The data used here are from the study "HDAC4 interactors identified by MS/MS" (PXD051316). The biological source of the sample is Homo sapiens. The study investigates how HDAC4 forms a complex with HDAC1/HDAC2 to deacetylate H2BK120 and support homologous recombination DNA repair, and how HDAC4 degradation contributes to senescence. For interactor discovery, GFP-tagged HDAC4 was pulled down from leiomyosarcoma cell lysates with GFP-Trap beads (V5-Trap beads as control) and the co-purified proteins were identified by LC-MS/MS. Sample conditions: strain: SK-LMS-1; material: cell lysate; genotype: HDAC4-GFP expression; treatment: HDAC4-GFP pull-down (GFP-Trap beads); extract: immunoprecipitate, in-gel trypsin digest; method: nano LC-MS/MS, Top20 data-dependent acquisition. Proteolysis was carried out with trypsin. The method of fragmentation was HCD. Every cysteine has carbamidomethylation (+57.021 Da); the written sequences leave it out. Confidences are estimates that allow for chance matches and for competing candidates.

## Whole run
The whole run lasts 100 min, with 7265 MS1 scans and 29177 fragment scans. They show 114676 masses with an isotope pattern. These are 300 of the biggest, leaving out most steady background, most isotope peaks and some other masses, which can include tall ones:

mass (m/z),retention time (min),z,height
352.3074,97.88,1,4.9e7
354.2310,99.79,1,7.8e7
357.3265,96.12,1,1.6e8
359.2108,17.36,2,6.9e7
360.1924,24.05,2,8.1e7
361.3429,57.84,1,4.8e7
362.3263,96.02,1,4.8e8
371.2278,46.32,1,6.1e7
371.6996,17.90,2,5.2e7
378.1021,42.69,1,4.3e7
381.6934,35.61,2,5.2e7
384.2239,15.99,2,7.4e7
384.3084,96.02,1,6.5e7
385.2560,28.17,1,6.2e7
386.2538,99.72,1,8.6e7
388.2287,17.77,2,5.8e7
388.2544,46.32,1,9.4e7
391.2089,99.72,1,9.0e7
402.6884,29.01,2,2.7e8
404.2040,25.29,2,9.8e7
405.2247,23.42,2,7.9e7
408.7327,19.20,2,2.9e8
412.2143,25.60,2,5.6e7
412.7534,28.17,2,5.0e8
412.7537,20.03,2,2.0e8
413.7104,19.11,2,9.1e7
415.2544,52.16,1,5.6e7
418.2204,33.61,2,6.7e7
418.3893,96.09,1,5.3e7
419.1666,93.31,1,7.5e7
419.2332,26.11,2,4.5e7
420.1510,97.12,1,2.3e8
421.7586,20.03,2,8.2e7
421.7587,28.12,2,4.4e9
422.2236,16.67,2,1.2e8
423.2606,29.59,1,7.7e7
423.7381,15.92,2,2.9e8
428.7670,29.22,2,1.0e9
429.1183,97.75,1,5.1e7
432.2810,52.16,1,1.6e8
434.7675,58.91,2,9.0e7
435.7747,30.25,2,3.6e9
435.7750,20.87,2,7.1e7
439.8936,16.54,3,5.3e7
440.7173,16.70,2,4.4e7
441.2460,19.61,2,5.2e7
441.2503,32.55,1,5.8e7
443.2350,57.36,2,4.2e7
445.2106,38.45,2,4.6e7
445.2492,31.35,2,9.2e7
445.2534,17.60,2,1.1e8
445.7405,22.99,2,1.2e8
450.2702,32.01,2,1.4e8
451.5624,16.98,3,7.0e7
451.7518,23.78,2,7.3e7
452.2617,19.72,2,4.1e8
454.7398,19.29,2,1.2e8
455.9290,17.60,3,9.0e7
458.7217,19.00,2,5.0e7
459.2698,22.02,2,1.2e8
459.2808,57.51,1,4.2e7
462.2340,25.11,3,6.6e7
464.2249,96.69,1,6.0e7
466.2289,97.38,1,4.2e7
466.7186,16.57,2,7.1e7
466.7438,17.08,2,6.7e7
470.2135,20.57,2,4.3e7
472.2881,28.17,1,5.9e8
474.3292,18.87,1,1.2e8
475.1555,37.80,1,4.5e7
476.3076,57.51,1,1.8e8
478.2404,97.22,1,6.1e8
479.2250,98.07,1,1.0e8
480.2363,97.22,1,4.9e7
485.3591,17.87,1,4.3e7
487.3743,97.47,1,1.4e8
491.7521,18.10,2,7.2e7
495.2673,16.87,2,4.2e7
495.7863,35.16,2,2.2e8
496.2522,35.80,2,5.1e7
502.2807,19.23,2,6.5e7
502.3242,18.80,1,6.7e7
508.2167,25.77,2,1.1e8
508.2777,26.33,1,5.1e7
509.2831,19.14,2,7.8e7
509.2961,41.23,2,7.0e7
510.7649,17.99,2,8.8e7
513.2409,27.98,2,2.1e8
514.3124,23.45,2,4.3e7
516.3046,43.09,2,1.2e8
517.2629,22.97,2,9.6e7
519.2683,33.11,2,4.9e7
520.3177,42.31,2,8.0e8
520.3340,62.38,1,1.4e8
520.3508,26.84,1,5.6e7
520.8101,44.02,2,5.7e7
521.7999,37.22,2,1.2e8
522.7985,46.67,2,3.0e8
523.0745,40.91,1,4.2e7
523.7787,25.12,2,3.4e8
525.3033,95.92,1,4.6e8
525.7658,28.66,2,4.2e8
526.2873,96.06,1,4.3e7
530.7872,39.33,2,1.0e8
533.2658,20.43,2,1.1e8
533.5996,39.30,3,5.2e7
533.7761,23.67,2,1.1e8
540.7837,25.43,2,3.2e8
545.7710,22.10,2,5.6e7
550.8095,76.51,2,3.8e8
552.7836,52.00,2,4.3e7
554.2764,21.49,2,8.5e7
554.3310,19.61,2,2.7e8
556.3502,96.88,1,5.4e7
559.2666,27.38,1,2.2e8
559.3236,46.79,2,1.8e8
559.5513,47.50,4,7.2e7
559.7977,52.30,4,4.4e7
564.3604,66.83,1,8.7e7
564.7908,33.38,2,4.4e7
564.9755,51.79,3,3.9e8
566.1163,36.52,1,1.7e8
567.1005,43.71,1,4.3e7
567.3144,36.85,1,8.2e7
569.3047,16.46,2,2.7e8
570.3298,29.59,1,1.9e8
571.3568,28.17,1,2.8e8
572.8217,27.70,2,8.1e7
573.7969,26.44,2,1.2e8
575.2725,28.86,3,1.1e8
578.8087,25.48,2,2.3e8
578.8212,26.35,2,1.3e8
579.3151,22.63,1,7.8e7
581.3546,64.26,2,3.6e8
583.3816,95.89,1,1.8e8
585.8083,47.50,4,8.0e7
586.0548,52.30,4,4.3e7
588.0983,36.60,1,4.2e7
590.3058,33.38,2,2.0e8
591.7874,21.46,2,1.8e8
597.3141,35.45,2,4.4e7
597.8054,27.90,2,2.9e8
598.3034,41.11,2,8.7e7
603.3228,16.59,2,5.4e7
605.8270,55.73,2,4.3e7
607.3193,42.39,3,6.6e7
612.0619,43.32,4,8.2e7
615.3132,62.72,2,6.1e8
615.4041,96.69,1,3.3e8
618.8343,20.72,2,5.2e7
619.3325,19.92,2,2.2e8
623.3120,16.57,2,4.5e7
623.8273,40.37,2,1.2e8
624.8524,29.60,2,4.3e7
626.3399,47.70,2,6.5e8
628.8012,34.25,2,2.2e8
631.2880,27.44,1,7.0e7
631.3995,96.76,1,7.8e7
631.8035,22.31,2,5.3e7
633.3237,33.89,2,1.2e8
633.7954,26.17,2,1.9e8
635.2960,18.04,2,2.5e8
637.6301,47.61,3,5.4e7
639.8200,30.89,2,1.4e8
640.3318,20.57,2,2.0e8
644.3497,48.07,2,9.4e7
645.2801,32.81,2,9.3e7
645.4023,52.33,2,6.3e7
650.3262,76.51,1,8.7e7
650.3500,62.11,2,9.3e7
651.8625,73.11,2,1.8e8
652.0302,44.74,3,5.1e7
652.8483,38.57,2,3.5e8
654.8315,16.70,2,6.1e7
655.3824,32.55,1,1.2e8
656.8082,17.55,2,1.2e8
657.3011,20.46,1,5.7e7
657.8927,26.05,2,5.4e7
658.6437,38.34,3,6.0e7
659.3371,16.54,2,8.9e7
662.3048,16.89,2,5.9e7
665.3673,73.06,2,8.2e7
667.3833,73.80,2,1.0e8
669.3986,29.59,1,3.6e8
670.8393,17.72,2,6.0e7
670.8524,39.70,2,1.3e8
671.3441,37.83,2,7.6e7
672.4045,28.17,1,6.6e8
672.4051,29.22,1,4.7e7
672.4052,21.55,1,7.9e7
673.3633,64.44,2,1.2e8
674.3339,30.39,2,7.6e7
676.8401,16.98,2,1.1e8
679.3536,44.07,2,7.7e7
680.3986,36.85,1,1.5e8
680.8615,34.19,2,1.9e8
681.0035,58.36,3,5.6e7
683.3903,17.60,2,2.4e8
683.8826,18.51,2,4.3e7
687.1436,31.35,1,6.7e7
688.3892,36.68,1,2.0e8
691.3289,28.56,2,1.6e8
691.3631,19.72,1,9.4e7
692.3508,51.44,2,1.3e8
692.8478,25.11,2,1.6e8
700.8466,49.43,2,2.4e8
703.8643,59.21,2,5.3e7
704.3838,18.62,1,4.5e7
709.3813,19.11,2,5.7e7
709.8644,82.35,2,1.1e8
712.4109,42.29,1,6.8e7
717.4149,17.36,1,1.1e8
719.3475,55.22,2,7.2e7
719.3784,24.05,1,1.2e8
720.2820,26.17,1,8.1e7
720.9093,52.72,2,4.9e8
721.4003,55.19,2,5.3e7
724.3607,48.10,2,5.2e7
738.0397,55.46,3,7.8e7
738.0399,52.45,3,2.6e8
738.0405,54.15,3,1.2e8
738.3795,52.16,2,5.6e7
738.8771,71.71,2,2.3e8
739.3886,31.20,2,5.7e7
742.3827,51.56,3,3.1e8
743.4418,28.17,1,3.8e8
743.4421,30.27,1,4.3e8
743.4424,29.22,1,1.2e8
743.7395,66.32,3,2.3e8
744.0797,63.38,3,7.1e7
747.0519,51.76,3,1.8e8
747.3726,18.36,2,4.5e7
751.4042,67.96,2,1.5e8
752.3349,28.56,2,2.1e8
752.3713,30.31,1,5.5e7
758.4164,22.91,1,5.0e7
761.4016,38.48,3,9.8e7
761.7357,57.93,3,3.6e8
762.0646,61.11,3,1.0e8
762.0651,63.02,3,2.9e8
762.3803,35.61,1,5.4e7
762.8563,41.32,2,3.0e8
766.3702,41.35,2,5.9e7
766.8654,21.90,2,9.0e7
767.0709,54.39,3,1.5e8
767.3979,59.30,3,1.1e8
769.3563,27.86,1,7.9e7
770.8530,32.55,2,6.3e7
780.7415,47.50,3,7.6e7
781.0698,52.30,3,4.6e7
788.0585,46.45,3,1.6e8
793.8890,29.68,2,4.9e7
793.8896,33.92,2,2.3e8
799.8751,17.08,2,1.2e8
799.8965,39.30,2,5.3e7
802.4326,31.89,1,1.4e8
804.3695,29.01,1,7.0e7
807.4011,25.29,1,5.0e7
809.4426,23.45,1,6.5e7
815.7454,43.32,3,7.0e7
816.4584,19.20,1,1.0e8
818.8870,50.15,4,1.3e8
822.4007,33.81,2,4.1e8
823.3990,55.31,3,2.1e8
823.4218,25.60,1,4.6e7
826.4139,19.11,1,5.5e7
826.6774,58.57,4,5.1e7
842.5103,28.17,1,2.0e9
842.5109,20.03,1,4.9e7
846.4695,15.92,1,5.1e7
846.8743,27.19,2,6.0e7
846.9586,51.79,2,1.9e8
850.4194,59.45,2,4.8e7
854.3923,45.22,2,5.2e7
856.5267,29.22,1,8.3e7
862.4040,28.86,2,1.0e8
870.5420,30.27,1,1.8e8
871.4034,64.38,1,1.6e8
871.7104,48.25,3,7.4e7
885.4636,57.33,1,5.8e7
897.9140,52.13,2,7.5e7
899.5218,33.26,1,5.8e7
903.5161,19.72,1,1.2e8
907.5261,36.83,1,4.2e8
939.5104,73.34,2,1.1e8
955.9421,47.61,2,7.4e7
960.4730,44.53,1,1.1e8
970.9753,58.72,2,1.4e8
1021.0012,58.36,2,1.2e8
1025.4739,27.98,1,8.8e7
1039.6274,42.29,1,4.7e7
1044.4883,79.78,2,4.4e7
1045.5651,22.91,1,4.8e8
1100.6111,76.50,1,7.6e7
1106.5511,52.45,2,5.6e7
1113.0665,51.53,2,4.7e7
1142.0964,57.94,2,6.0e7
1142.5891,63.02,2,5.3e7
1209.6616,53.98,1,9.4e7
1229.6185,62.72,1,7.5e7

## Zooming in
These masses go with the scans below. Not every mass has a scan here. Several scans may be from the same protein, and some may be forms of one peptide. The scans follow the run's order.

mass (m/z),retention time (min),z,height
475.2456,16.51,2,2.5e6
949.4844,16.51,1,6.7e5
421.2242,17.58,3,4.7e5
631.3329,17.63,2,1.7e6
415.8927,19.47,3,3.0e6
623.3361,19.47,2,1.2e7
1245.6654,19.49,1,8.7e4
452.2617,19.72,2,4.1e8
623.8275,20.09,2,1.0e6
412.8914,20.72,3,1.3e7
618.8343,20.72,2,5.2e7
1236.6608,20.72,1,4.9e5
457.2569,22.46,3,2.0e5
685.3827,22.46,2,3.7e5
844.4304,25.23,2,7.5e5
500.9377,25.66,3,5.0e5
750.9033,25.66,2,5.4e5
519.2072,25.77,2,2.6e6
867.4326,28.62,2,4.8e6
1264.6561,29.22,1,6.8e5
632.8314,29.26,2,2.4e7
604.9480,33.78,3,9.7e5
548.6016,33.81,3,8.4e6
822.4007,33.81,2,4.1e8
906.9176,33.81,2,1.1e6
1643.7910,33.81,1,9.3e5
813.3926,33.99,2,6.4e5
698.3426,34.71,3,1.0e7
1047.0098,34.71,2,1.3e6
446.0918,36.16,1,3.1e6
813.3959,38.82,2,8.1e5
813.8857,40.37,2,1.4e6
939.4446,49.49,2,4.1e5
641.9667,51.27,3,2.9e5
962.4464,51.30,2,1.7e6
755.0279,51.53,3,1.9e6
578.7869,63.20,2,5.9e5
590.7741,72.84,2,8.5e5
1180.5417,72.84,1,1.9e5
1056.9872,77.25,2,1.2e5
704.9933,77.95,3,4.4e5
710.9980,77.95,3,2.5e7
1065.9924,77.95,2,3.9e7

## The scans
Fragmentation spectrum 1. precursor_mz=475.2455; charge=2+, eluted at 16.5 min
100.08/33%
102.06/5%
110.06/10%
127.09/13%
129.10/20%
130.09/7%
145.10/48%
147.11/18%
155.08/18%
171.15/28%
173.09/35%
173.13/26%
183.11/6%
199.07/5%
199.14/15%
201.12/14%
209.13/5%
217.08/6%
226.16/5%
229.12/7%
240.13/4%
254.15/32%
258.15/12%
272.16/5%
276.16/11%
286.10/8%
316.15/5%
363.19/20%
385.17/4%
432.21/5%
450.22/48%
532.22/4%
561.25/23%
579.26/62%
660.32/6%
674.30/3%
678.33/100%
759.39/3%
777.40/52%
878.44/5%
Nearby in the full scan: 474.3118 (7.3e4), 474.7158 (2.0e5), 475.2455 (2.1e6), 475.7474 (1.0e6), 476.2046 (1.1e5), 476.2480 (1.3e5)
Peptide: ATVVESSEK
Conf.: 0.99
Fragment ions: 147.11 -> y1 | 276.16 -> y2 | 363.19 -> y3 | 450.22 -> y4 | 579.26 -> y5 | 678.33 -> y6 | 777.40 -> y7 | 878.44 -> y8 | 173.09 -> b2 | 272.16 -> b3 | 129.10 -> y1-H2O | 130.09 -> y1-NH3 | 258.15 -> y2-H2O | 432.21 -> y4-H2O | 561.25 -> y5-H2O | 660.32 -> y6-H2O | 759.39 -> y7-H2O | 155.08 -> b2-H2O | 254.15 -> b3-H2O | 145.10 -> a2 | 171.15 -> int VV-CO | 173.13 -> int TV-CO | 183.11 -> int TV-H2O | 199.07 -> int ES-H2O | 199.14 -> int VV | 201.12 -> int TV | 217.08 -> int ES | 229.12 -> int VE | 316.15 -> int VES | 102.06 -> imm(E)

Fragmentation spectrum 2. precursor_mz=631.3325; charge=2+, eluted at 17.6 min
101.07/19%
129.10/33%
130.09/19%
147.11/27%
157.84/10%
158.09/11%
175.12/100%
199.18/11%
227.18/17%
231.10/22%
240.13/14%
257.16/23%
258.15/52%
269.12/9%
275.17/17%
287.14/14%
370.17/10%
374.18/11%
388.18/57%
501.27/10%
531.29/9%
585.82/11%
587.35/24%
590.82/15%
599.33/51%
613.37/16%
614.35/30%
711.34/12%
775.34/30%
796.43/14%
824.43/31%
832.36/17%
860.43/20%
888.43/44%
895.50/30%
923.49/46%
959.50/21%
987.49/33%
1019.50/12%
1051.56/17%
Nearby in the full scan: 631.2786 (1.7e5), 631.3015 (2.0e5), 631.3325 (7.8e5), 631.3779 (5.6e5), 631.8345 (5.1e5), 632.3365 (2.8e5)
Peptide: M(+15.99)VDREQLVQK
Conf.: 0.90
Fragment ions: 147.11 -> y1 | 275.17 -> y2 | 775.34 -> b6 | 888.43 -> b7 | 987.49 -> b8 | 129.10 -> y1-H2O | 130.09 -> y1-NH3 | 257.16 -> y2-H2O | 258.15 -> y2-NH3 | 711.34 -> b6-CH4SO | 824.43 -> b7-CH4SO | 923.49 -> b8-CH4SO | 1051.56 -> b9-CH4SO | 860.43 -> a7 | 959.50 -> a8 | 599.33 -> p-CH4SO^2+ | 101.07 -> imm(Q)

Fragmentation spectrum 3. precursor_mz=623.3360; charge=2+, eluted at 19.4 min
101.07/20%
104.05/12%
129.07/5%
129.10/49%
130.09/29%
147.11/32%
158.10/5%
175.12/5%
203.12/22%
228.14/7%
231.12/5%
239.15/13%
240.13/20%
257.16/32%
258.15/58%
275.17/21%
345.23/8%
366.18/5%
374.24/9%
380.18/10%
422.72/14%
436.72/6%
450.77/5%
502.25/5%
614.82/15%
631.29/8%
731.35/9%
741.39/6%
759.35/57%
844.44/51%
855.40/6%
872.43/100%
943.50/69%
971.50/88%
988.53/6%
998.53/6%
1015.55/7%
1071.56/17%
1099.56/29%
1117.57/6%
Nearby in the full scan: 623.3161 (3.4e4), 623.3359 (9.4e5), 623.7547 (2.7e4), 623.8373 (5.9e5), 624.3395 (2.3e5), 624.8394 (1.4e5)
Against scan 2, this peptide measures about 15.99 Da lighter. The peaks in common include scan 2's y1 and y2. Moved by the same mass: that scan's b6 to 759.35, b7 to 872.43, b8 to 971.50.
Peptide: MVDREQLVQK
Conf.: 0.99
Fragment ions: 147.11 -> y1 | 275.17 -> y2 | 374.24 -> y3 | 450.77 -> y7^2+ | 1015.55 -> y8 | 231.12 -> b2 | 502.25 -> b4 | 631.29 -> b5 | 759.35 -> b6 | 380.18 -> b6^2+ | 872.43 -> b7 | 436.72 -> b7^2+ | 971.50 -> b8 | 1099.56 -> b9 | 129.10 -> y1-H2O | 130.09 -> y1-NH3 | 257.16 -> y2-H2O | 258.15 -> y2-NH3 | 998.53 -> y8-NH3 | 855.40 -> b7-NH3 | 203.12 -> a2 | 731.35 -> a6 | 844.44 -> a7 | 943.50 -> a8 | 1071.56 -> a9 | 614.82 -> p-NH3^2+ | 228.14 -> int VQ | 101.07 -> imm(Q) | 104.05 -> imm(M)

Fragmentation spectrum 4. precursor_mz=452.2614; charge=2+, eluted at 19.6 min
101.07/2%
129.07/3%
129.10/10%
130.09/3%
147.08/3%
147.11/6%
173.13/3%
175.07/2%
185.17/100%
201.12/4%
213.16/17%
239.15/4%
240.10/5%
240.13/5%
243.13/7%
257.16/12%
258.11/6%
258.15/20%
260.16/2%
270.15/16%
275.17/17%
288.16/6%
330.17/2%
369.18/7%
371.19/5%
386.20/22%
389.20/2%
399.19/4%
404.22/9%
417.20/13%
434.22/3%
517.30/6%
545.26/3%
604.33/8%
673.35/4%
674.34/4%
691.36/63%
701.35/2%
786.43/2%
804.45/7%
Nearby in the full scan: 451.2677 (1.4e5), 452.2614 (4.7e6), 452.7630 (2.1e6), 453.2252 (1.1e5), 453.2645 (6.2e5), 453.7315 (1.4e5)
Peptide: VISSIEQK
Conf.: 0.80
Other contenders: VLSSIEQK - 0.20
The I/L forms fit the peaks equally well.
Fragment ions (top candidate): 147.11 -> y1 | 275.17 -> y2 | 404.22 -> y3 | 517.30 -> y4 | 604.33 -> y5 | 691.36 -> y6 | 804.45 -> y7 | 213.16 -> b2 | 129.10 -> y1-H2O | 130.09 -> y1-NH3 | 257.16 -> y2-H2O | 258.15 -> y2-NH3 | 386.20 -> y3-H2O | 673.35 -> y6-H2O | 674.34 -> y6-NH3 | 786.43 -> y7-H2O | 185.17 -> a2 | 147.08 -> int SS-CO | 173.13 -> int IS-CO | 175.07 -> int SS | 201.12 -> int IS | 240.10 -> int EQ-H2O | 243.13 -> int IE | 258.11 -> int EQ | 270.15 -> int ISS-H2O | 288.16 -> int ISS | 330.17 -> int SIE | 371.19 -> int IEQ | 417.20 -> int SSIE | 101.07 -> imm(Q)

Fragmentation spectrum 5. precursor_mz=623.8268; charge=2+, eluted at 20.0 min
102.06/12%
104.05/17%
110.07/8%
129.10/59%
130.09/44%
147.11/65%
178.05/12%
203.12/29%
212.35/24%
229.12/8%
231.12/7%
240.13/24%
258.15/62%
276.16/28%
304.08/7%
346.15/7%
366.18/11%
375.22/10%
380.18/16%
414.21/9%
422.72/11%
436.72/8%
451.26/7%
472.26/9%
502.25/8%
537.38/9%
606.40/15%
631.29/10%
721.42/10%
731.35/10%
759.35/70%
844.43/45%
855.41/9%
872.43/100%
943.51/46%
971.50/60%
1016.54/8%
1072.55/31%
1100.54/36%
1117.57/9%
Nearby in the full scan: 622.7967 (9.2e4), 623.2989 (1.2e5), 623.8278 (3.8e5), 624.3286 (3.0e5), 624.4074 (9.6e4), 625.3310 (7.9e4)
Compared with scan 3, this peptide measures about 0.98 Da heavier. The peaks in common include that scan's b4, b5, b6, b6^2+, b7, b7^2+, b8 and y1. Moved by the same mass, divided by the ion's charge: that scan's b9 to 1100.54, y2 to 276.16, y3 to 375.22, y7^2+ to 451.26, y8 to 1016.54.
Peptide: MVDREQLVQ(+0.98)K
Conf.: 0.99
Fragment ions: 147.11 -> y1 | 276.16 -> y2 | 375.22 -> y3 | 451.26 -> y7^2+ | 1016.54 -> y8 | 231.12 -> b2 | 346.15 -> b3 | 502.25 -> b4 | 631.29 -> b5 | 759.35 -> b6 | 380.18 -> b6^2+ | 872.43 -> b7 | 436.72 -> b7^2+ | 971.50 -> b8 | 1100.54 -> b9 | 129.10 -> y1-H2O | 130.09 -> y1-NH3 | 258.15 -> y2-H2O | 855.41 -> b7-NH3 | 203.12 -> a2 | 731.35 -> a6 | 844.43 -> a7 | 943.51 -> a8 | 1072.55 -> a9 | 229.12 -> int VQ(+0.98) | 414.21 -> int REQ | 102.06 -> imm(E) | 104.05 -> imm(M)

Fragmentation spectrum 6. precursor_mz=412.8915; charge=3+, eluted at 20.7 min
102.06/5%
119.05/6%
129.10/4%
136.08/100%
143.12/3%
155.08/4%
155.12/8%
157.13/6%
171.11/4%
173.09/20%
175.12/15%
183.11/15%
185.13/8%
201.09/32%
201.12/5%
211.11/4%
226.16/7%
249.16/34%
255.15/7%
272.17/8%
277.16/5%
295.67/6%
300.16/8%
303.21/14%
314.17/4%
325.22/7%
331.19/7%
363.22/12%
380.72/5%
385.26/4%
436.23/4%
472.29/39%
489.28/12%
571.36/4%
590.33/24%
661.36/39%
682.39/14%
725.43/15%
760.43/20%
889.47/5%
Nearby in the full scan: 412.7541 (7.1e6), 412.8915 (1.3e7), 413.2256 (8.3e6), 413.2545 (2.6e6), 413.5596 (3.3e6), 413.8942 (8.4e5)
Peptide: YLAEVATGEKR
Conf.: 0.99
Fragment ions: 175.12 -> y1 | 303.21 -> y2 | 489.28 -> y4 | 590.33 -> y5 | 295.67 -> y5^2+ | 661.36 -> y6 | 331.19 -> y6^2+ | 760.43 -> y7 | 380.72 -> y7^2+ | 889.47 -> y8 | 277.16 -> b2 | 436.23 -> y8-H2O^2+ | 249.16 -> a2 | 143.12 -> int VA-CO | 155.08 -> int AT-H2O | 157.13 -> int LA-CO | 171.11 -> int VA | 173.09 -> int AT | 185.13 -> int LA | 201.09 -> int AE | 300.16 -> int AEV | 314.17 -> int LAE | 102.06 -> imm(E) | 136.08 -> imm(Y)

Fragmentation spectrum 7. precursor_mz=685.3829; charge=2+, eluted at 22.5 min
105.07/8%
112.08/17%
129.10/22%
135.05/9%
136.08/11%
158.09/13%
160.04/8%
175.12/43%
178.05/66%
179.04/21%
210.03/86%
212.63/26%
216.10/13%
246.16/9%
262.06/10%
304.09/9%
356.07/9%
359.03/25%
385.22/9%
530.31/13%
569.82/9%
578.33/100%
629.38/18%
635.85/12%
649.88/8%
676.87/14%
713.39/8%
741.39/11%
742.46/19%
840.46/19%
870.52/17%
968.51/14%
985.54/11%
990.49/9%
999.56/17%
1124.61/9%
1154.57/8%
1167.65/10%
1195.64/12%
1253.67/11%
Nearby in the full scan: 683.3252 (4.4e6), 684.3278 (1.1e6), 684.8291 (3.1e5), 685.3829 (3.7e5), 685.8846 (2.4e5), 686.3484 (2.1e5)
Peptide: VDREQLVQK(+27.99)AR
Conf.: 0.90
Fragment ions: 175.12 -> y1 | 246.16 -> y2 | 530.31 -> y4 | 629.38 -> y5 | 742.46 -> y6 | 870.52 -> y7 | 999.56 -> y8 | 578.33 -> y9^2+ | 635.85 -> y10^2+ | 741.39 -> b6 | 840.46 -> b7 | 968.51 -> b8 | 1124.61 -> b9 | 1195.64 -> b10 | 158.09 -> y1-NH3 | 385.22 -> y3-NH3 | 569.82 -> y9-NH3^2+ | 1253.67 -> y10-NH3 | 1167.65 -> a10 | 676.87 -> p-NH3^2+

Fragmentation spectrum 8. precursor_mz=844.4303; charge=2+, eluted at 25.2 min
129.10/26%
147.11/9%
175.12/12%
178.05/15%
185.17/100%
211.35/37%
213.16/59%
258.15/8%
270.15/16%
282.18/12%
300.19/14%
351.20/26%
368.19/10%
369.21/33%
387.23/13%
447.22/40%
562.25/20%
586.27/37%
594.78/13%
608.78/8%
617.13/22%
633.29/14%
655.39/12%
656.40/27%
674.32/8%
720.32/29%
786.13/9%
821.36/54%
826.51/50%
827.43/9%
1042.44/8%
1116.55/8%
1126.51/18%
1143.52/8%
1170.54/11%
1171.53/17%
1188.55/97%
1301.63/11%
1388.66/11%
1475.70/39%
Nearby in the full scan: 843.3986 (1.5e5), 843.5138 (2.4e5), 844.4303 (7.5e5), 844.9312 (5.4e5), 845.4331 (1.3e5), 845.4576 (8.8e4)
Peptide: VISSIE(-18.01)QKTSADGNEK
Conf.: 0.65
Fragment ions: 147.11 -> y1 | 447.22 -> y4 | 562.25 -> y5 | 633.29 -> y6 | 720.32 -> y7 | 821.36 -> y8 | 1188.55 -> y11 | 594.78 -> y11^2+ | 1301.63 -> y12 | 1388.66 -> y13 | 1475.70 -> y14 | 213.16 -> b2 | 300.19 -> b3 | 387.23 -> b4 | 129.10 -> y1-H2O | 258.15 -> y2-H2O | 1170.54 -> y11-H2O | 1171.53 -> y11-NH3 | 586.27 -> y11-NH3^2+ | 282.18 -> b3-H2O | 369.21 -> b4-H2O | 185.17 -> a2 | 368.19 -> int E(-18.01)QK

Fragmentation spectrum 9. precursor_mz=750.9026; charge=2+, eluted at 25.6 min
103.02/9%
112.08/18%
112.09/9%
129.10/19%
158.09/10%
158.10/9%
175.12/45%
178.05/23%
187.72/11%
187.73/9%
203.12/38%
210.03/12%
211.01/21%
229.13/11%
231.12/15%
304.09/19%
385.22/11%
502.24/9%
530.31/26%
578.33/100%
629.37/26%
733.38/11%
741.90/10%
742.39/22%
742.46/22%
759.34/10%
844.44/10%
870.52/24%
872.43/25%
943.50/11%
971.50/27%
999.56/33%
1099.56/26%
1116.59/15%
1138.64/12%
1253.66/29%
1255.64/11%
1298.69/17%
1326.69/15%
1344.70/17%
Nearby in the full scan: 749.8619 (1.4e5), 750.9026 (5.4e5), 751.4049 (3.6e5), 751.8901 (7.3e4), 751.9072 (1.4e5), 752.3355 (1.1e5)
Relative to scan 7, this peptide measures about 131.04 Da heavier. Recurring here: scan 7's y1, y4, y5, y6, y7, y8 and y9^2+. Shifted by that mass: scan 7's b6 to 872.43 (b7 here), b7 to 971.50 (b8 here), b8 to 1099.56 (b9 here), b9 to 1255.64 (b10 here), b10 to 1326.69 (b11 here).
Peptide: MVDREQLVQK(+27.99)AR
Conf.: 0.90
Fragment ions: 175.12 -> y1 | 530.31 -> y4 | 629.37 -> y5 | 742.46 -> y6 | 870.52 -> y7 | 999.56 -> y8 | 578.33 -> y9^2+ | 231.12 -> b2 | 502.24 -> b4 | 759.34 -> b6 | 872.43 -> b7 | 971.50 -> b8 | 1099.56 -> b9 | 1255.64 -> b10 | 1326.69 -> b11 | 158.09 -> y1-NH3 | 229.13 -> y2-NH3 | 385.22 -> y3-NH3 | 1138.64 -> y9-NH3 | 1253.66 -> y10-NH3 | 203.12 -> a2 | 844.44 -> a7 | 943.50 -> a8 | 1298.69 -> a11 | 741.90 -> p-H2O^2+ | 742.39 -> p-NH3^2+ | 112.09 -> imm(R-NH3)

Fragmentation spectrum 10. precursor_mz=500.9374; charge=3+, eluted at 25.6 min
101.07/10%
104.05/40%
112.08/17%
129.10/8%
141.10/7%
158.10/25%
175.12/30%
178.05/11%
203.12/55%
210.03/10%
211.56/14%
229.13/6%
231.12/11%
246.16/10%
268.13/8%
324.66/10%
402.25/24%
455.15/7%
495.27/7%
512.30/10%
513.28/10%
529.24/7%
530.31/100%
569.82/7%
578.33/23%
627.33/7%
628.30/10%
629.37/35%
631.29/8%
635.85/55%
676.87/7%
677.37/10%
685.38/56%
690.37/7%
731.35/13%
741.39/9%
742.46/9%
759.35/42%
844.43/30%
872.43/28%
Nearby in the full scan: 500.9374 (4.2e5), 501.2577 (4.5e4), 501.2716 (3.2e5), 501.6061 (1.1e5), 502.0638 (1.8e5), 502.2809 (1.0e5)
Same neutral mass as scan 9, at another charge and at about the same time. Recurring here: scan 9's b2, b6, b7, y1, y4, y5, y6 and y9^2+.
Peptide: MVDREQLVQK(+27.99)AR
Conf.: 0.90
Fragment ions: 175.12 -> y1 | 246.16 -> y2 | 402.25 -> y3 | 530.31 -> y4 | 629.37 -> y5 | 742.46 -> y6 | 578.33 -> y9^2+ | 635.85 -> y10^2+ | 685.38 -> y11^2+ | 231.12 -> b2 | 631.29 -> b5 | 759.35 -> b6 | 872.43 -> b7 | 229.13 -> y2-NH3 | 512.30 -> y4-H2O | 513.28 -> y4-NH3 | 569.82 -> y9-NH3^2+ | 627.33 -> y10-NH3^2+ | 676.87 -> y11-NH3^2+ | 203.12 -> a2 | 731.35 -> a6 | 844.43 -> a7 | 529.24 -> int DREQ | 101.07 -> imm(Q) | 104.05 -> imm(M) | 677.37 -> y11-NH3^2+ iso1

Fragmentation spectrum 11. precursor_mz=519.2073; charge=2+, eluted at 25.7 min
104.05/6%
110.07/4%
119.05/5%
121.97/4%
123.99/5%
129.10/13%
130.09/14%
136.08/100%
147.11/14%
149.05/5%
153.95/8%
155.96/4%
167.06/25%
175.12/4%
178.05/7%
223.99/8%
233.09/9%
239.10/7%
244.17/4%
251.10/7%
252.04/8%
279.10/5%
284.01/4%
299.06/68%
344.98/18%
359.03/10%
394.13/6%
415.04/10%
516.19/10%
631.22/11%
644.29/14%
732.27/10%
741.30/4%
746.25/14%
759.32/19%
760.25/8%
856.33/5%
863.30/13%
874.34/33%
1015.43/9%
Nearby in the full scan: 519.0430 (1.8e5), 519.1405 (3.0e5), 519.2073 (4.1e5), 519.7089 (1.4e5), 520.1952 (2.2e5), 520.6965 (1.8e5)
Peptide: unknown

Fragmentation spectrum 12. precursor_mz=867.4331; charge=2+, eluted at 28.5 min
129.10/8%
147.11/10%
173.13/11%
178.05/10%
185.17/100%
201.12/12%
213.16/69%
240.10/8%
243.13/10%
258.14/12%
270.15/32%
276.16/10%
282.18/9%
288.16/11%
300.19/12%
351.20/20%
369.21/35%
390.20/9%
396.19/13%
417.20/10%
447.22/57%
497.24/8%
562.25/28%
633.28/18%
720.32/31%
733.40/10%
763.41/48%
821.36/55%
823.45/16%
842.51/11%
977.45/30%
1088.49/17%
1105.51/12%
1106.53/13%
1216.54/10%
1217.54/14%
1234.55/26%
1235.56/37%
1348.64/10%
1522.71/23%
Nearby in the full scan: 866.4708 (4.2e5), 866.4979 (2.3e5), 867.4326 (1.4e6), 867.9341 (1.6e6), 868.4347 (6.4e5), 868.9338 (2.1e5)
Peptide: VISSIEQK(+27.99)TSADGNEK
Conf.: 0.90
Fragment ions: 147.11 -> y1 | 276.16 -> y2 | 390.20 -> y3 | 447.22 -> y4 | 562.25 -> y5 | 633.28 -> y6 | 720.32 -> y7 | 821.36 -> y8 | 977.45 -> y9 | 1105.51 -> y10 | 1234.55 -> y11 | 213.16 -> b2 | 300.19 -> b3 | 129.10 -> y1-H2O | 258.14 -> y2-H2O | 1088.49 -> y10-NH3 | 1216.54 -> y11-H2O | 282.18 -> b3-H2O | 369.21 -> b4-H2O | 185.17 -> a2 | 173.13 -> int IS-CO | 201.12 -> int IS | 243.13 -> int IE | 270.15 -> int ISS-H2O | 288.16 -> int ISS | 417.20 -> int SSIE | 1217.54 -> y11-H2O iso1 | 1235.56 -> y11 iso1

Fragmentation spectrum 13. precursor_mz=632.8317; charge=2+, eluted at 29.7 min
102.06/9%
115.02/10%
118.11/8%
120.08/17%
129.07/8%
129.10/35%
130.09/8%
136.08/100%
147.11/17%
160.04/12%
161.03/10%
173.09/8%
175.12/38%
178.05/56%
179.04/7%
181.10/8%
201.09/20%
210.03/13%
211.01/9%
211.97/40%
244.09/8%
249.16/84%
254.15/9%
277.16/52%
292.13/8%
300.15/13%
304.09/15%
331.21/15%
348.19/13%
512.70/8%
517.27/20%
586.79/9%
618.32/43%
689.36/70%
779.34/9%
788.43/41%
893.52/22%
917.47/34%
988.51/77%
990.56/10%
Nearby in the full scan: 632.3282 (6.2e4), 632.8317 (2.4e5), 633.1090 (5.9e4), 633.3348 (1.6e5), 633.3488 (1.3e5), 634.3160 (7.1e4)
Compared with scan 6, this peptide measures about 28.00 Da heavier. The peaks in common include scan 6's b2 and y1. Moved by the same mass: scan 6's y2 to 331.21, y4 to 517.27, y5 to 618.32, y6 to 689.36, y7 to 788.43.
Peptide: YLAEVATGEK(+27.99)R
Conf.: 0.90
Fragment ions: 175.12 -> y1 | 331.21 -> y2 | 517.27 -> y4 | 618.32 -> y5 | 689.36 -> y6 | 788.43 -> y7 | 917.47 -> y8 | 988.51 -> y9 | 277.16 -> b2 | 348.19 -> b3 | 249.16 -> a2 | 173.09 -> int AT | 201.09 -> int AE | 300.15 -> int AEV | 102.06 -> imm(E) | 136.08 -> imm(Y)

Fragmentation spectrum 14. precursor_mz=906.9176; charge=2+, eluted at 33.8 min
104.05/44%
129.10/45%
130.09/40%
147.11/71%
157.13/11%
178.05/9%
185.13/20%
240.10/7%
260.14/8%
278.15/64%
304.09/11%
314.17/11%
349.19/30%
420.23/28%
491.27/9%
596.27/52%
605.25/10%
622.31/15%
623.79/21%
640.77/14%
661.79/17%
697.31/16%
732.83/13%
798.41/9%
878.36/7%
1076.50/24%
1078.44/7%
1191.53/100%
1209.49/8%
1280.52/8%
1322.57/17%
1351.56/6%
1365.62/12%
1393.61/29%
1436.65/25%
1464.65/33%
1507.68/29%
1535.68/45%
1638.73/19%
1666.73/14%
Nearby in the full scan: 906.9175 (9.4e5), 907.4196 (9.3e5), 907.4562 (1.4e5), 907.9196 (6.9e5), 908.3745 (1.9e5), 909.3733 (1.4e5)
Peptide: LAEQAERYDDMAAAMK
Conf.: 0.99
Fragment ions: 147.11 -> y1 | 278.15 -> y2 | 349.19 -> y3 | 420.23 -> y4 | 491.27 -> y5 | 622.31 -> y6 | 185.13 -> b2 | 314.17 -> b3 | 798.41 -> b7 | 1076.50 -> b9 | 1191.53 -> b10 | 596.27 -> b10^2+ | 1322.57 -> b11 | 661.79 -> b11^2+ | 1393.61 -> b12 | 697.31 -> b12^2+ | 1464.65 -> b13 | 732.83 -> b13^2+ | 1535.68 -> b14 | 1666.73 -> b15 | 129.10 -> y1-H2O | 130.09 -> y1-NH3 | 260.14 -> y2-H2O | 157.13 -> a2 | 1365.62 -> a12 | 1436.65 -> a13 | 1507.68 -> a14 | 1638.73 -> a15 | 104.05 -> imm(M)

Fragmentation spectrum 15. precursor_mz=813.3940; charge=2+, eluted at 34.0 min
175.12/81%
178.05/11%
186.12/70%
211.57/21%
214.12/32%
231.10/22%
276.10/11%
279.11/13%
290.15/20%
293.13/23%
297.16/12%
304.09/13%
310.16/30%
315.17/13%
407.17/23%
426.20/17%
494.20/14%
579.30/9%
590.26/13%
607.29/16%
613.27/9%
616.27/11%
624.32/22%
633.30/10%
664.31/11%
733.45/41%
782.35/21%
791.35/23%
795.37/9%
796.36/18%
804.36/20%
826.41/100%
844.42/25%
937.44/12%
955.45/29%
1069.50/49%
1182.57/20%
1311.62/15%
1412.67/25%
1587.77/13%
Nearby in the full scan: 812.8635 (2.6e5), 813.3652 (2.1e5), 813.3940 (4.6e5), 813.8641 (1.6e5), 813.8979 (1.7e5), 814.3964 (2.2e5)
Peptide: NVTELNEPLSNE(-18.01)ER
Conf.: 0.30
Other contenders: NVTELNEPLSNEE(-18.01)R - 0.30; NVTELNEPLS(-18.01)NEER - 0.30
Positional isomers that this scan does not fully resolve.
Fragment ions (top candidate): 175.12 -> y1 | 616.27 -> y5 | 826.41 -> y7 | 955.45 -> y8 | 1069.50 -> y9 | 1182.57 -> y10 | 1311.62 -> y11 | 1412.67 -> y12 | 214.12 -> b2 | 315.17 -> b3 | 937.44 -> y8-H2O | 297.16 -> b3-H2O | 426.20 -> b4-H2O | 186.12 -> a2 | 231.10 -> int TE

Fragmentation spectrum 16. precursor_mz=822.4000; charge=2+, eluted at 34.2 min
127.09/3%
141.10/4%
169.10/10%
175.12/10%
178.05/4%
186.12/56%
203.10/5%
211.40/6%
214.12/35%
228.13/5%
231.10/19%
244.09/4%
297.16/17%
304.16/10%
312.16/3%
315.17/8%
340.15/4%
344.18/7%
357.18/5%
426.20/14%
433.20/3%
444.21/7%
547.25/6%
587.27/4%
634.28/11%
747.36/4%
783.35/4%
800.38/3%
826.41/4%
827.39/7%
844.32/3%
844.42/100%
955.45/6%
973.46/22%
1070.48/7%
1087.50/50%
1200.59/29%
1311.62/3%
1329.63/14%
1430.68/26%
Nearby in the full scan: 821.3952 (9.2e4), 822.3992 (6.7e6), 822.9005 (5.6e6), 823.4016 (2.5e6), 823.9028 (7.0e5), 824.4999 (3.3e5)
Peptide: NVTELNEPLSNEER
Conf.: 0.99
Fragment ions: 175.12 -> y1 | 304.16 -> y2 | 433.20 -> y3 | 547.25 -> y4 | 634.28 -> y5 | 747.36 -> y6 | 844.42 -> y7 | 973.46 -> y8 | 1087.50 -> y9 | 1200.59 -> y10 | 1329.63 -> y11 | 1430.68 -> y12 | 214.12 -> b2 | 315.17 -> b3 | 444.21 -> b4 | 800.38 -> b7 | 826.41 -> y7-H2O | 827.39 -> y7-NH3 | 955.45 -> y8-H2O | 1070.48 -> y9-NH3 | 1311.62 -> y11-H2O | 297.16 -> b3-H2O | 426.20 -> b4-H2O | 783.35 -> b7-NH3 | 186.12 -> a2 | 203.10 -> int TE-CO | 228.13 -> int LN | 231.10 -> int TE | 244.09 -> int NE | 344.18 -> int TEL | 357.18 -> int ELN

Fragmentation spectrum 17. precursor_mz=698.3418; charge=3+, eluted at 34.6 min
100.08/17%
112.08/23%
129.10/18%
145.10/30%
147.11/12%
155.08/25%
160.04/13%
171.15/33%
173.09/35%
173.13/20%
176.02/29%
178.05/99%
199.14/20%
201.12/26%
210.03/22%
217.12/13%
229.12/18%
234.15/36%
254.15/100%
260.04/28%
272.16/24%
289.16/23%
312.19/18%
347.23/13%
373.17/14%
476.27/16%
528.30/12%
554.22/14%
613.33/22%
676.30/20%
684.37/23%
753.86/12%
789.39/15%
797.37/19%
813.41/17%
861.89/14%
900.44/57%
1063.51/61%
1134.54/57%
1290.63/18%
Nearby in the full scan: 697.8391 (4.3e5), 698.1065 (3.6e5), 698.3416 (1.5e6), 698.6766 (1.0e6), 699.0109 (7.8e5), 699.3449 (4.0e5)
Compared with scan 1, the neutral mass is about 1143.53 Da heavier. Recurring here: scan 1's b2, b3 and y1.
Peptide: ATVVESSEK(+27.99)AYSEAHEISK
Conf.: 0.90
Fragment ions: 147.11 -> y1 | 234.15 -> y2 | 347.23 -> y3 | 476.27 -> y4 | 613.33 -> y5 | 684.37 -> y6 | 813.41 -> y7 | 900.44 -> y8 | 1063.51 -> y9 | 1134.54 -> y10 | 1290.63 -> y11 | 753.86 -> y13^2+ | 797.37 -> y14^2+ | 861.89 -> y15^2+ | 173.09 -> b2 | 272.16 -> b3 | 129.10 -> y1-H2O | 217.12 -> y2-NH3 | 155.08 -> b2-H2O | 254.15 -> b3-H2O | 145.10 -> a2 | 171.15 -> int VV-CO | 173.13 -> int TV-CO | 199.14 -> int VV | 201.12 -> int TV | 229.12 -> int VE | 373.17 -> int SEK(+27.99)

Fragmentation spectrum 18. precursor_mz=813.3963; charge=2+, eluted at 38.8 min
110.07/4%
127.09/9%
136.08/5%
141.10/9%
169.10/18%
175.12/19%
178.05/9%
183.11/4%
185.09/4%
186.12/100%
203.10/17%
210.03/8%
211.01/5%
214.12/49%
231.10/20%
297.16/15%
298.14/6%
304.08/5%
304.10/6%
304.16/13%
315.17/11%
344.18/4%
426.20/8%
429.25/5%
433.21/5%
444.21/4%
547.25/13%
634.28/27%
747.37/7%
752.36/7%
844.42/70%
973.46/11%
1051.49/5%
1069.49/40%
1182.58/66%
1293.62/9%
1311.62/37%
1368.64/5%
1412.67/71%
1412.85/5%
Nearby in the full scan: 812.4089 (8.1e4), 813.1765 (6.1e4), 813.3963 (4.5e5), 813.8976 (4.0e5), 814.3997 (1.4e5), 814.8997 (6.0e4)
Compared with scan 16, this peptide measures about 18.01 Da lighter. Recurring here: scan 16's b4, y1, y2, y3, y4, y5, y6 and y7. Moved by the same mass: that scan's y9 to 1069.49, y10 to 1182.58, y11 to 1311.62, y12 to 1412.67.
Peptide: NVTELNE(-18.01)PLSNEER
Conf.: 0.60
Fragment ions: 175.12 -> y1 | 304.16 -> y2 | 433.21 -> y3 | 547.25 -> y4 | 634.28 -> y5 | 747.37 -> y6 | 844.42 -> y7 | 1069.49 -> y9 | 1182.58 -> y10 | 1311.62 -> y11 | 1412.67 -> y12 | 214.12 -> b2 | 315.17 -> b3 | 444.21 -> b4 | 1051.49 -> y9-H2O | 1293.62 -> y11-H2O | 297.16 -> b3-H2O | 298.14 -> b3-NH3 | 426.20 -> b4-H2O | 186.12 -> a2 | 203.10 -> int TE-CO | 231.10 -> int TE | 344.18 -> int TEL

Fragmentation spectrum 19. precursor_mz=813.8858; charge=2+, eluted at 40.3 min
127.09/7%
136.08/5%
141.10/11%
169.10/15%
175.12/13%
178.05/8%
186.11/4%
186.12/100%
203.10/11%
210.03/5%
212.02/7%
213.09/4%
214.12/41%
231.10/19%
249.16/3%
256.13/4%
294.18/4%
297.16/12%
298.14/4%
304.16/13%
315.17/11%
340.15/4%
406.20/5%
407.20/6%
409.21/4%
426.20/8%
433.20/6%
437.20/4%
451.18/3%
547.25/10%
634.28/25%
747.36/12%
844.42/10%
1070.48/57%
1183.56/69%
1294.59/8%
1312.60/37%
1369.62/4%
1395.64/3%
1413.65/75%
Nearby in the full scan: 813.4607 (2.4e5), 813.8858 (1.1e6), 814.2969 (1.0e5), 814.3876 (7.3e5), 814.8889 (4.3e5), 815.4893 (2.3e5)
Against scan 16, the neutral mass is about 17.03 Da lighter. Recurring here: that scan's b3, y1, y2, y3, y4, y5, y6 and y7. Moved by the same mass: that scan's y9 to 1070.48, y10 to 1183.56, y11 to 1312.60, y12 to 1413.65.
Peptide: NVTELN(-17.03)EPLSNEER
Conf.: 0.75
Fragment ions: 175.12 -> y1 | 304.16 -> y2 | 433.20 -> y3 | 547.25 -> y4 | 634.28 -> y5 | 747.36 -> y6 | 844.42 -> y7 | 1070.48 -> y9 | 1183.56 -> y10 | 1312.60 -> y11 | 1413.65 -> y12 | 214.12 -> b2 | 315.17 -> b3 | 1294.59 -> y11-H2O | 1395.64 -> y12-H2O | 297.16 -> b3-H2O | 298.14 -> b3-NH3 | 426.20 -> b4-H2O | 186.12 -> a2 | 203.10 -> int TE-CO | 213.09 -> int TE-H2O | 231.10 -> int TE | 340.15 -> int ELN(-17.03) | 437.20 -> int LN(-17.03)EP

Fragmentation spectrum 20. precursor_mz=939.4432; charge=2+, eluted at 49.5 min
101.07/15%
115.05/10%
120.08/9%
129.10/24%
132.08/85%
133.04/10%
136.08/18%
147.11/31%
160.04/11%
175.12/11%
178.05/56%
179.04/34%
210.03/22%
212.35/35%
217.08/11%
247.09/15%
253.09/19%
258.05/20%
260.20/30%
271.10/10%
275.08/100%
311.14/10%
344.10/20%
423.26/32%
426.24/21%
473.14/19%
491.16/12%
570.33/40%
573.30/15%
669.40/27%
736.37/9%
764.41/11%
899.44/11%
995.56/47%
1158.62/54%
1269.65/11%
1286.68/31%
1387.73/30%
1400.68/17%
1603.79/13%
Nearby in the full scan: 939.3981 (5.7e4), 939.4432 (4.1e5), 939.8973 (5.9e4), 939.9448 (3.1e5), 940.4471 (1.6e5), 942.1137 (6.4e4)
Peptide: NCSETQYE(-18.01)SKVFYLK
Conf.: 0.45
Other contenders: NCSETQYES(-18.01)KVFYLK - 0.40
Positional isomers that this scan does not fully resolve.
Fragment ions (top candidate): 147.11 -> y1 | 260.20 -> y2 | 423.26 -> y3 | 570.33 -> y4 | 669.40 -> y5 | 995.56 -> y8 | 1158.62 -> y9 | 1286.68 -> y10 | 1387.73 -> y11 | 1603.79 -> y13 | 275.08 -> b2 | 491.16 -> b4 | 129.10 -> y1-H2O | 1269.65 -> y10-NH3 | 258.05 -> b2-NH3 | 344.10 -> b3-H2O | 473.14 -> b4-H2O | 247.09 -> a2 | 217.08 -> int SE | 311.14 -> int FY | 426.24 -> int E(-18.01)SKV | 101.07 -> imm(Q) | 120.08 -> imm(F) | 133.04 -> imm(C(cam)) | 136.08 -> imm(Y)

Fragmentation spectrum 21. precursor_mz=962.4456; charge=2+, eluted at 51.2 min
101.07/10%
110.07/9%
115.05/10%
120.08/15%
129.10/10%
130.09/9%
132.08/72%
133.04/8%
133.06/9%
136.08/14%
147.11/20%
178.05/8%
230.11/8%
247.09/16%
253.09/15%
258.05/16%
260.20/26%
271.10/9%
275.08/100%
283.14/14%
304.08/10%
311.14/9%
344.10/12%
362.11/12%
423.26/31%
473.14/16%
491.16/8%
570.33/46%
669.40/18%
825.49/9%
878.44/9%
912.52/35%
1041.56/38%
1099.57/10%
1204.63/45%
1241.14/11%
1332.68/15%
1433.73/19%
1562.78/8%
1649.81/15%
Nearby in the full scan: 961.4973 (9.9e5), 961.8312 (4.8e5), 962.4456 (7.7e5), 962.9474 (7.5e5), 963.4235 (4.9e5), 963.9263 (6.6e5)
Peptide: NCSETQYESK(+27.99)VFYLK
Conf.: 0.90
Fragment ions: 147.11 -> y1 | 260.20 -> y2 | 423.26 -> y3 | 570.33 -> y4 | 669.40 -> y5 | 825.49 -> y6 | 912.52 -> y7 | 1041.56 -> y8 | 1204.63 -> y9 | 1332.68 -> y10 | 1433.73 -> y11 | 1562.78 -> y12 | 1649.81 -> y13 | 275.08 -> b2 | 362.11 -> b3 | 491.16 -> b4 | 129.10 -> y1-H2O | 130.09 -> y1-NH3 | 258.05 -> b2-NH3 | 344.10 -> b3-H2O | 473.14 -> b4-H2O | 247.09 -> a2 | 230.11 -> int TQ | 311.14 -> int FY | 101.07 -> imm(Q) | 120.08 -> imm(F) | 133.04 -> imm(C(cam)) | 136.08 -> imm(Y)

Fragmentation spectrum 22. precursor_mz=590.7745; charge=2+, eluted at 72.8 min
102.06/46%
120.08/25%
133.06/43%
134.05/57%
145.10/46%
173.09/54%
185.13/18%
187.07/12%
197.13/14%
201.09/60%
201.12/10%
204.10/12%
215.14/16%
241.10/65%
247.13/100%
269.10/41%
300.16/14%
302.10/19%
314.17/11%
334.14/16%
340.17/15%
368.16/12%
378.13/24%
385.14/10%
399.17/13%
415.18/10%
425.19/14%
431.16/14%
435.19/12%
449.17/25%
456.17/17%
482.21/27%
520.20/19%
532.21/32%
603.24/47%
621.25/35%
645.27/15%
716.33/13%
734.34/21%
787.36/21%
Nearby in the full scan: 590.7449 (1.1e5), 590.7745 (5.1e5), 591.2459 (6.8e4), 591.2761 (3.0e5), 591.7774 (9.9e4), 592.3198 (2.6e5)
Peptide: TAFDDAIAELD
Conf.: 0.99
Fragment ions: 134.05 -> y1 | 247.13 -> y2 | 173.09 -> b2 | 435.19 -> b4 | 621.25 -> b6 | 734.34 -> b7 | 532.21 -> b5-H2O | 603.24 -> b6-H2O | 716.33 -> b7-H2O | 787.36 -> b8-H2O | 145.10 -> a2 | 185.13 -> int AI | 187.07 -> int DA | 201.09 -> int AE | 300.16 -> int DAI | 302.10 -> int DDA | 314.17 -> int IAE | 334.14 -> int AFD | 378.13 -> int FDD | 415.18 -> int DDAI | 449.17 -> int AFDD | 102.06 -> imm(E) | 120.08 -> imm(F)

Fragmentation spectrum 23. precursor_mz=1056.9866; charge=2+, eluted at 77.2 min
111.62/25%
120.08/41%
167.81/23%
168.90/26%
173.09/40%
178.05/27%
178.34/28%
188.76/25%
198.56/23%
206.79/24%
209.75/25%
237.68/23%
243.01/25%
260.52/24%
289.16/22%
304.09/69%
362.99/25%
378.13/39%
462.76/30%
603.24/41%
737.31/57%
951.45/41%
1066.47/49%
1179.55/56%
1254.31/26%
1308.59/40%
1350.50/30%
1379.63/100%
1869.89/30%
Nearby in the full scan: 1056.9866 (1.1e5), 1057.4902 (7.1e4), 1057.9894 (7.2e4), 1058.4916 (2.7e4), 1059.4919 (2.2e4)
Peptide: TAFDDAIAELDTLNED(-18.01)SYK
Conf.: 0.15
Other contenders: TAFDDAIAELDTLNE(-18.01)DSYK - 0.10; TAFDDAIAELDTLNEDS(-18.01)YK - 0.10
Positional isomers that this scan does not fully resolve.
Fragment ions (top candidate): 737.31 -> y6 | 951.45 -> y8 | 1066.47 -> y9 | 1179.55 -> y10 | 1308.59 -> y11 | 1379.63 -> y12 | 173.09 -> b2 | 603.24 -> b6-H2O | 378.13 -> int FDD | 120.08 -> imm(F)

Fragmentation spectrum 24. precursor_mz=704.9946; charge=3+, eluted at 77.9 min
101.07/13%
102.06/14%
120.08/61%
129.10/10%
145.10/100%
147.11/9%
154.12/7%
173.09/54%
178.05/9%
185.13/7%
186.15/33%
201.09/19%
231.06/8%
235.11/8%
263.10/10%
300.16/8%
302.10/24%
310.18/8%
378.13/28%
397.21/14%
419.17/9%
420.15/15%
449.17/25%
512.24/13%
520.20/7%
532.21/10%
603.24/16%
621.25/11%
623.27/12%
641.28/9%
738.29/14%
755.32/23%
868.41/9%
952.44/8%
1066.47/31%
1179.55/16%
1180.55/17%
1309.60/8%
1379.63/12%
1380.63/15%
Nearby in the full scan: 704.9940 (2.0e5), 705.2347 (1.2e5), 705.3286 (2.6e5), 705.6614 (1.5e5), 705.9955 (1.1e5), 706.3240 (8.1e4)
Relative to scan 22, the neutral mass is about 932.43 Da heavier. Shared peaks include that scan's b2 and b6. Moved by the same mass: scan 22's y1 to 1066.47 (y9 here), y2 to 1179.55 (y10 here).
Peptide: TAFDDAIAELD(-18.01)TLNEDSYK
Conf.: 0.55
Other contenders: TAFDDAIAELDT(-18.01)LNEDSYK - 0.35
Positional isomers that this scan does not fully resolve.
Fragment ions (top candidate): 147.11 -> y1 | 310.18 -> y2 | 397.21 -> y3 | 512.24 -> y4 | 641.28 -> y5 | 755.32 -> y6 | 868.41 -> y7 | 1066.47 -> y9 | 1179.55 -> y10 | 1379.63 -> y12 | 173.09 -> b2 | 621.25 -> b6 | 129.10 -> y1-H2O | 623.27 -> y5-H2O | 738.29 -> y6-NH3 | 952.44 -> y8-NH3 | 532.21 -> b5-H2O | 603.24 -> b6-H2O | 145.10 -> a2 | 185.13 -> int AI | 201.09 -> int AE | 231.06 -> int DD | 235.11 -> int FD-CO | 263.10 -> int FD | 300.16 -> int DAI | 302.10 -> int DDA | 378.13 -> int FDD | 449.17 -> int AFDD | 102.06 -> imm(E) | 120.08 -> imm(F) | 1180.55 -> y10 iso1 | 1380.63 -> y12 iso1

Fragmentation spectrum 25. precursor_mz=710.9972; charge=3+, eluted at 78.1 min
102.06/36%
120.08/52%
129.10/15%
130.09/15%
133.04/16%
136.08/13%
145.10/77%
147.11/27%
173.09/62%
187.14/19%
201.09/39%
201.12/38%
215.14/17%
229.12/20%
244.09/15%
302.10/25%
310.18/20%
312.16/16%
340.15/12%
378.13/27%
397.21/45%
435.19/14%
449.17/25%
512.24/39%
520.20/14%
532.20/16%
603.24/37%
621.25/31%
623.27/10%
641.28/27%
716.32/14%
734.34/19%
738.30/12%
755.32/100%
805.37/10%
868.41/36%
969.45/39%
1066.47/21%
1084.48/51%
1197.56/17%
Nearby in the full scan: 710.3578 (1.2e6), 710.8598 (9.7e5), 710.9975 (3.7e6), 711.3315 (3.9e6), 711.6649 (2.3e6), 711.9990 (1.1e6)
Against scan 22, the neutral mass is about 950.44 Da heavier. Recurring here: scan 22's b2, b4, b6 and b7. Shifted by that mass: scan 22's y1 to 1084.48 (y9 here), y2 to 1197.56 (y10 here).
Peptide: TAFDDAIAELDTLNEDSYK
Conf.: 0.99
Fragment ions: 147.11 -> y1 | 310.18 -> y2 | 397.21 -> y3 | 512.24 -> y4 | 641.28 -> y5 | 755.32 -> y6 | 868.41 -> y7 | 969.45 -> y8 | 1084.48 -> y9 | 1197.56 -> y10 | 173.09 -> b2 | 435.19 -> b4 | 621.25 -> b6 | 734.34 -> b7 | 805.37 -> b8 | 129.10 -> y1-H2O | 130.09 -> y1-NH3 | 623.27 -> y5-H2O | 738.30 -> y6-NH3 | 1066.47 -> y9-H2O | 532.20 -> b5-H2O | 603.24 -> b6-H2O | 716.32 -> b7-H2O | 145.10 -> a2 | 187.14 -> int TL-CO | 201.09 -> int AE | 201.12 -> int LD-CO | 215.14 -> int TL | 229.12 -> int LD | 244.09 -> int NE | 302.10 -> int DDA | 378.13 -> int FDD | 449.17 -> int AFDD | 102.06 -> imm(E) | 120.08 -> imm(F) | 136.08 -> imm(Y)

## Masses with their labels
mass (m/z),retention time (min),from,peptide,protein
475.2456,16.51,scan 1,ATVVESSEK,YWHAG
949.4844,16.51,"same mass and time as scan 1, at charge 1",ATVVESSEK,YWHAG
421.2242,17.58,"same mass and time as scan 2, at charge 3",M(+15.99)VDREQLVQK,YWHAG
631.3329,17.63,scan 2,M(+15.99)VDREQLVQK,YWHAG
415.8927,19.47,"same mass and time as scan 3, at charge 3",MVDREQLVQK,YWHAG
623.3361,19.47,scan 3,MVDREQLVQK,YWHAG
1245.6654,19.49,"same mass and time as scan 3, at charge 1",MVDREQLVQK,YWHAG
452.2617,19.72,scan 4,VISSIEQK (I or L uncertain),YWHAG (or a close relative)
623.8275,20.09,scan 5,MVDREQLVQ(+0.98)K,YWHAG
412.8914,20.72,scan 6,YLAEVATGEKR,YWHAG
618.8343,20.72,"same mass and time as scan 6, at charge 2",YLAEVATGEKR,YWHAG
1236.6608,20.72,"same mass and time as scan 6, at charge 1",YLAEVATGEKR,YWHAG
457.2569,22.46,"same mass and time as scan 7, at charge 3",VDREQLVQK(+27.99)AR,YWHAG
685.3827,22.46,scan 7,VDREQLVQK(+27.99)AR,YWHAG
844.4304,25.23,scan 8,VISSIE(-18.01)QKTSADGNEK (uncertain),"YWHAG, if the peptide is right"
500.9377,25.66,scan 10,MVDREQLVQK(+27.99)AR,YWHAG
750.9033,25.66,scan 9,MVDREQLVQK(+27.99)AR,YWHAG
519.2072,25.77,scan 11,unknown,-
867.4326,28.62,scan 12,VISSIEQK(+27.99)TSADGNEK,YWHAG
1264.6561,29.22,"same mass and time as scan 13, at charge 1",YLAEVATGEK(+27.99)R,YWHAG
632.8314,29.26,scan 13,YLAEVATGEK(+27.99)R,YWHAG
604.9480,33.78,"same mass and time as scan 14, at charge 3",LAEQAERYDDMAAAMK,YWHAG (or a close relative)
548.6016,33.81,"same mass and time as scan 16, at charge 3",NVTELNEPLSNEER,YWHAG
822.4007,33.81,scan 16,NVTELNEPLSNEER,YWHAG
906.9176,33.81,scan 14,LAEQAERYDDMAAAMK,YWHAG (or a close relative)
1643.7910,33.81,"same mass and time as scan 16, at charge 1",NVTELNEPLSNEER,YWHAG
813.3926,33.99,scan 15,NVTELNEPLSNE(-18.01)ER (site uncertain),YWHAG
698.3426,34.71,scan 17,ATVVESSEK(+27.99)AYSEAHEISK,YWHAG
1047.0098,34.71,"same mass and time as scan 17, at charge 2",ATVVESSEK(+27.99)AYSEAHEISK,YWHAG
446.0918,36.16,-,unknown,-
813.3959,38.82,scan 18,NVTELNE(-18.01)PLSNEER (uncertain),"YWHAG, if the peptide is right"
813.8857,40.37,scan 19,NVTELN(-17.03)EPLSNEER (uncertain),"YWHAG, if the peptide is right"
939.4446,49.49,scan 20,NCSETQYE(-18.01)SKVFYLK (site uncertain),YWHAG
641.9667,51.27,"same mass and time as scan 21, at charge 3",NCSETQYESK(+27.99)VFYLK,YWHAG
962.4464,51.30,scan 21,NCSETQYESK(+27.99)VFYLK,YWHAG
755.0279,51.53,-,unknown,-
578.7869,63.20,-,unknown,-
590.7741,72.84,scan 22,TAFDDAIAELD,YWHAG
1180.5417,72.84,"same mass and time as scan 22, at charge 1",TAFDDAIAELD,YWHAG
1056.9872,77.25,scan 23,TAFDDAIAELDTLNED(-18.01)SYK (only a guess),"YWHAG, if the peptide is right"
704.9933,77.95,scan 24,TAFDDAIAELD(-18.01)TLNEDSYK (site uncertain),YWHAG
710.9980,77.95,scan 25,TAFDDAIAELDTLNEDSYK,YWHAG
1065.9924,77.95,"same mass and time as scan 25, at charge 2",TAFDDAIAELDTLNEDSYK,YWHAG

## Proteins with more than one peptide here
- Scans 1, 2, 3, 4, 5, 6, 7, 9, 10, 12, 13, 14, 15, 16, 17, 20, 21, 22, 24 and 25: 13 peptides of 14-3-3 protein gamma (YWHAG, P61981). These scans cover residues 1-42, 62-77, 111-125, 133-162 and 199-217 of its 247 residues. 2 of the peptides could also come from a close relative. Scans 8, 18, 19 and 23 may belong here too.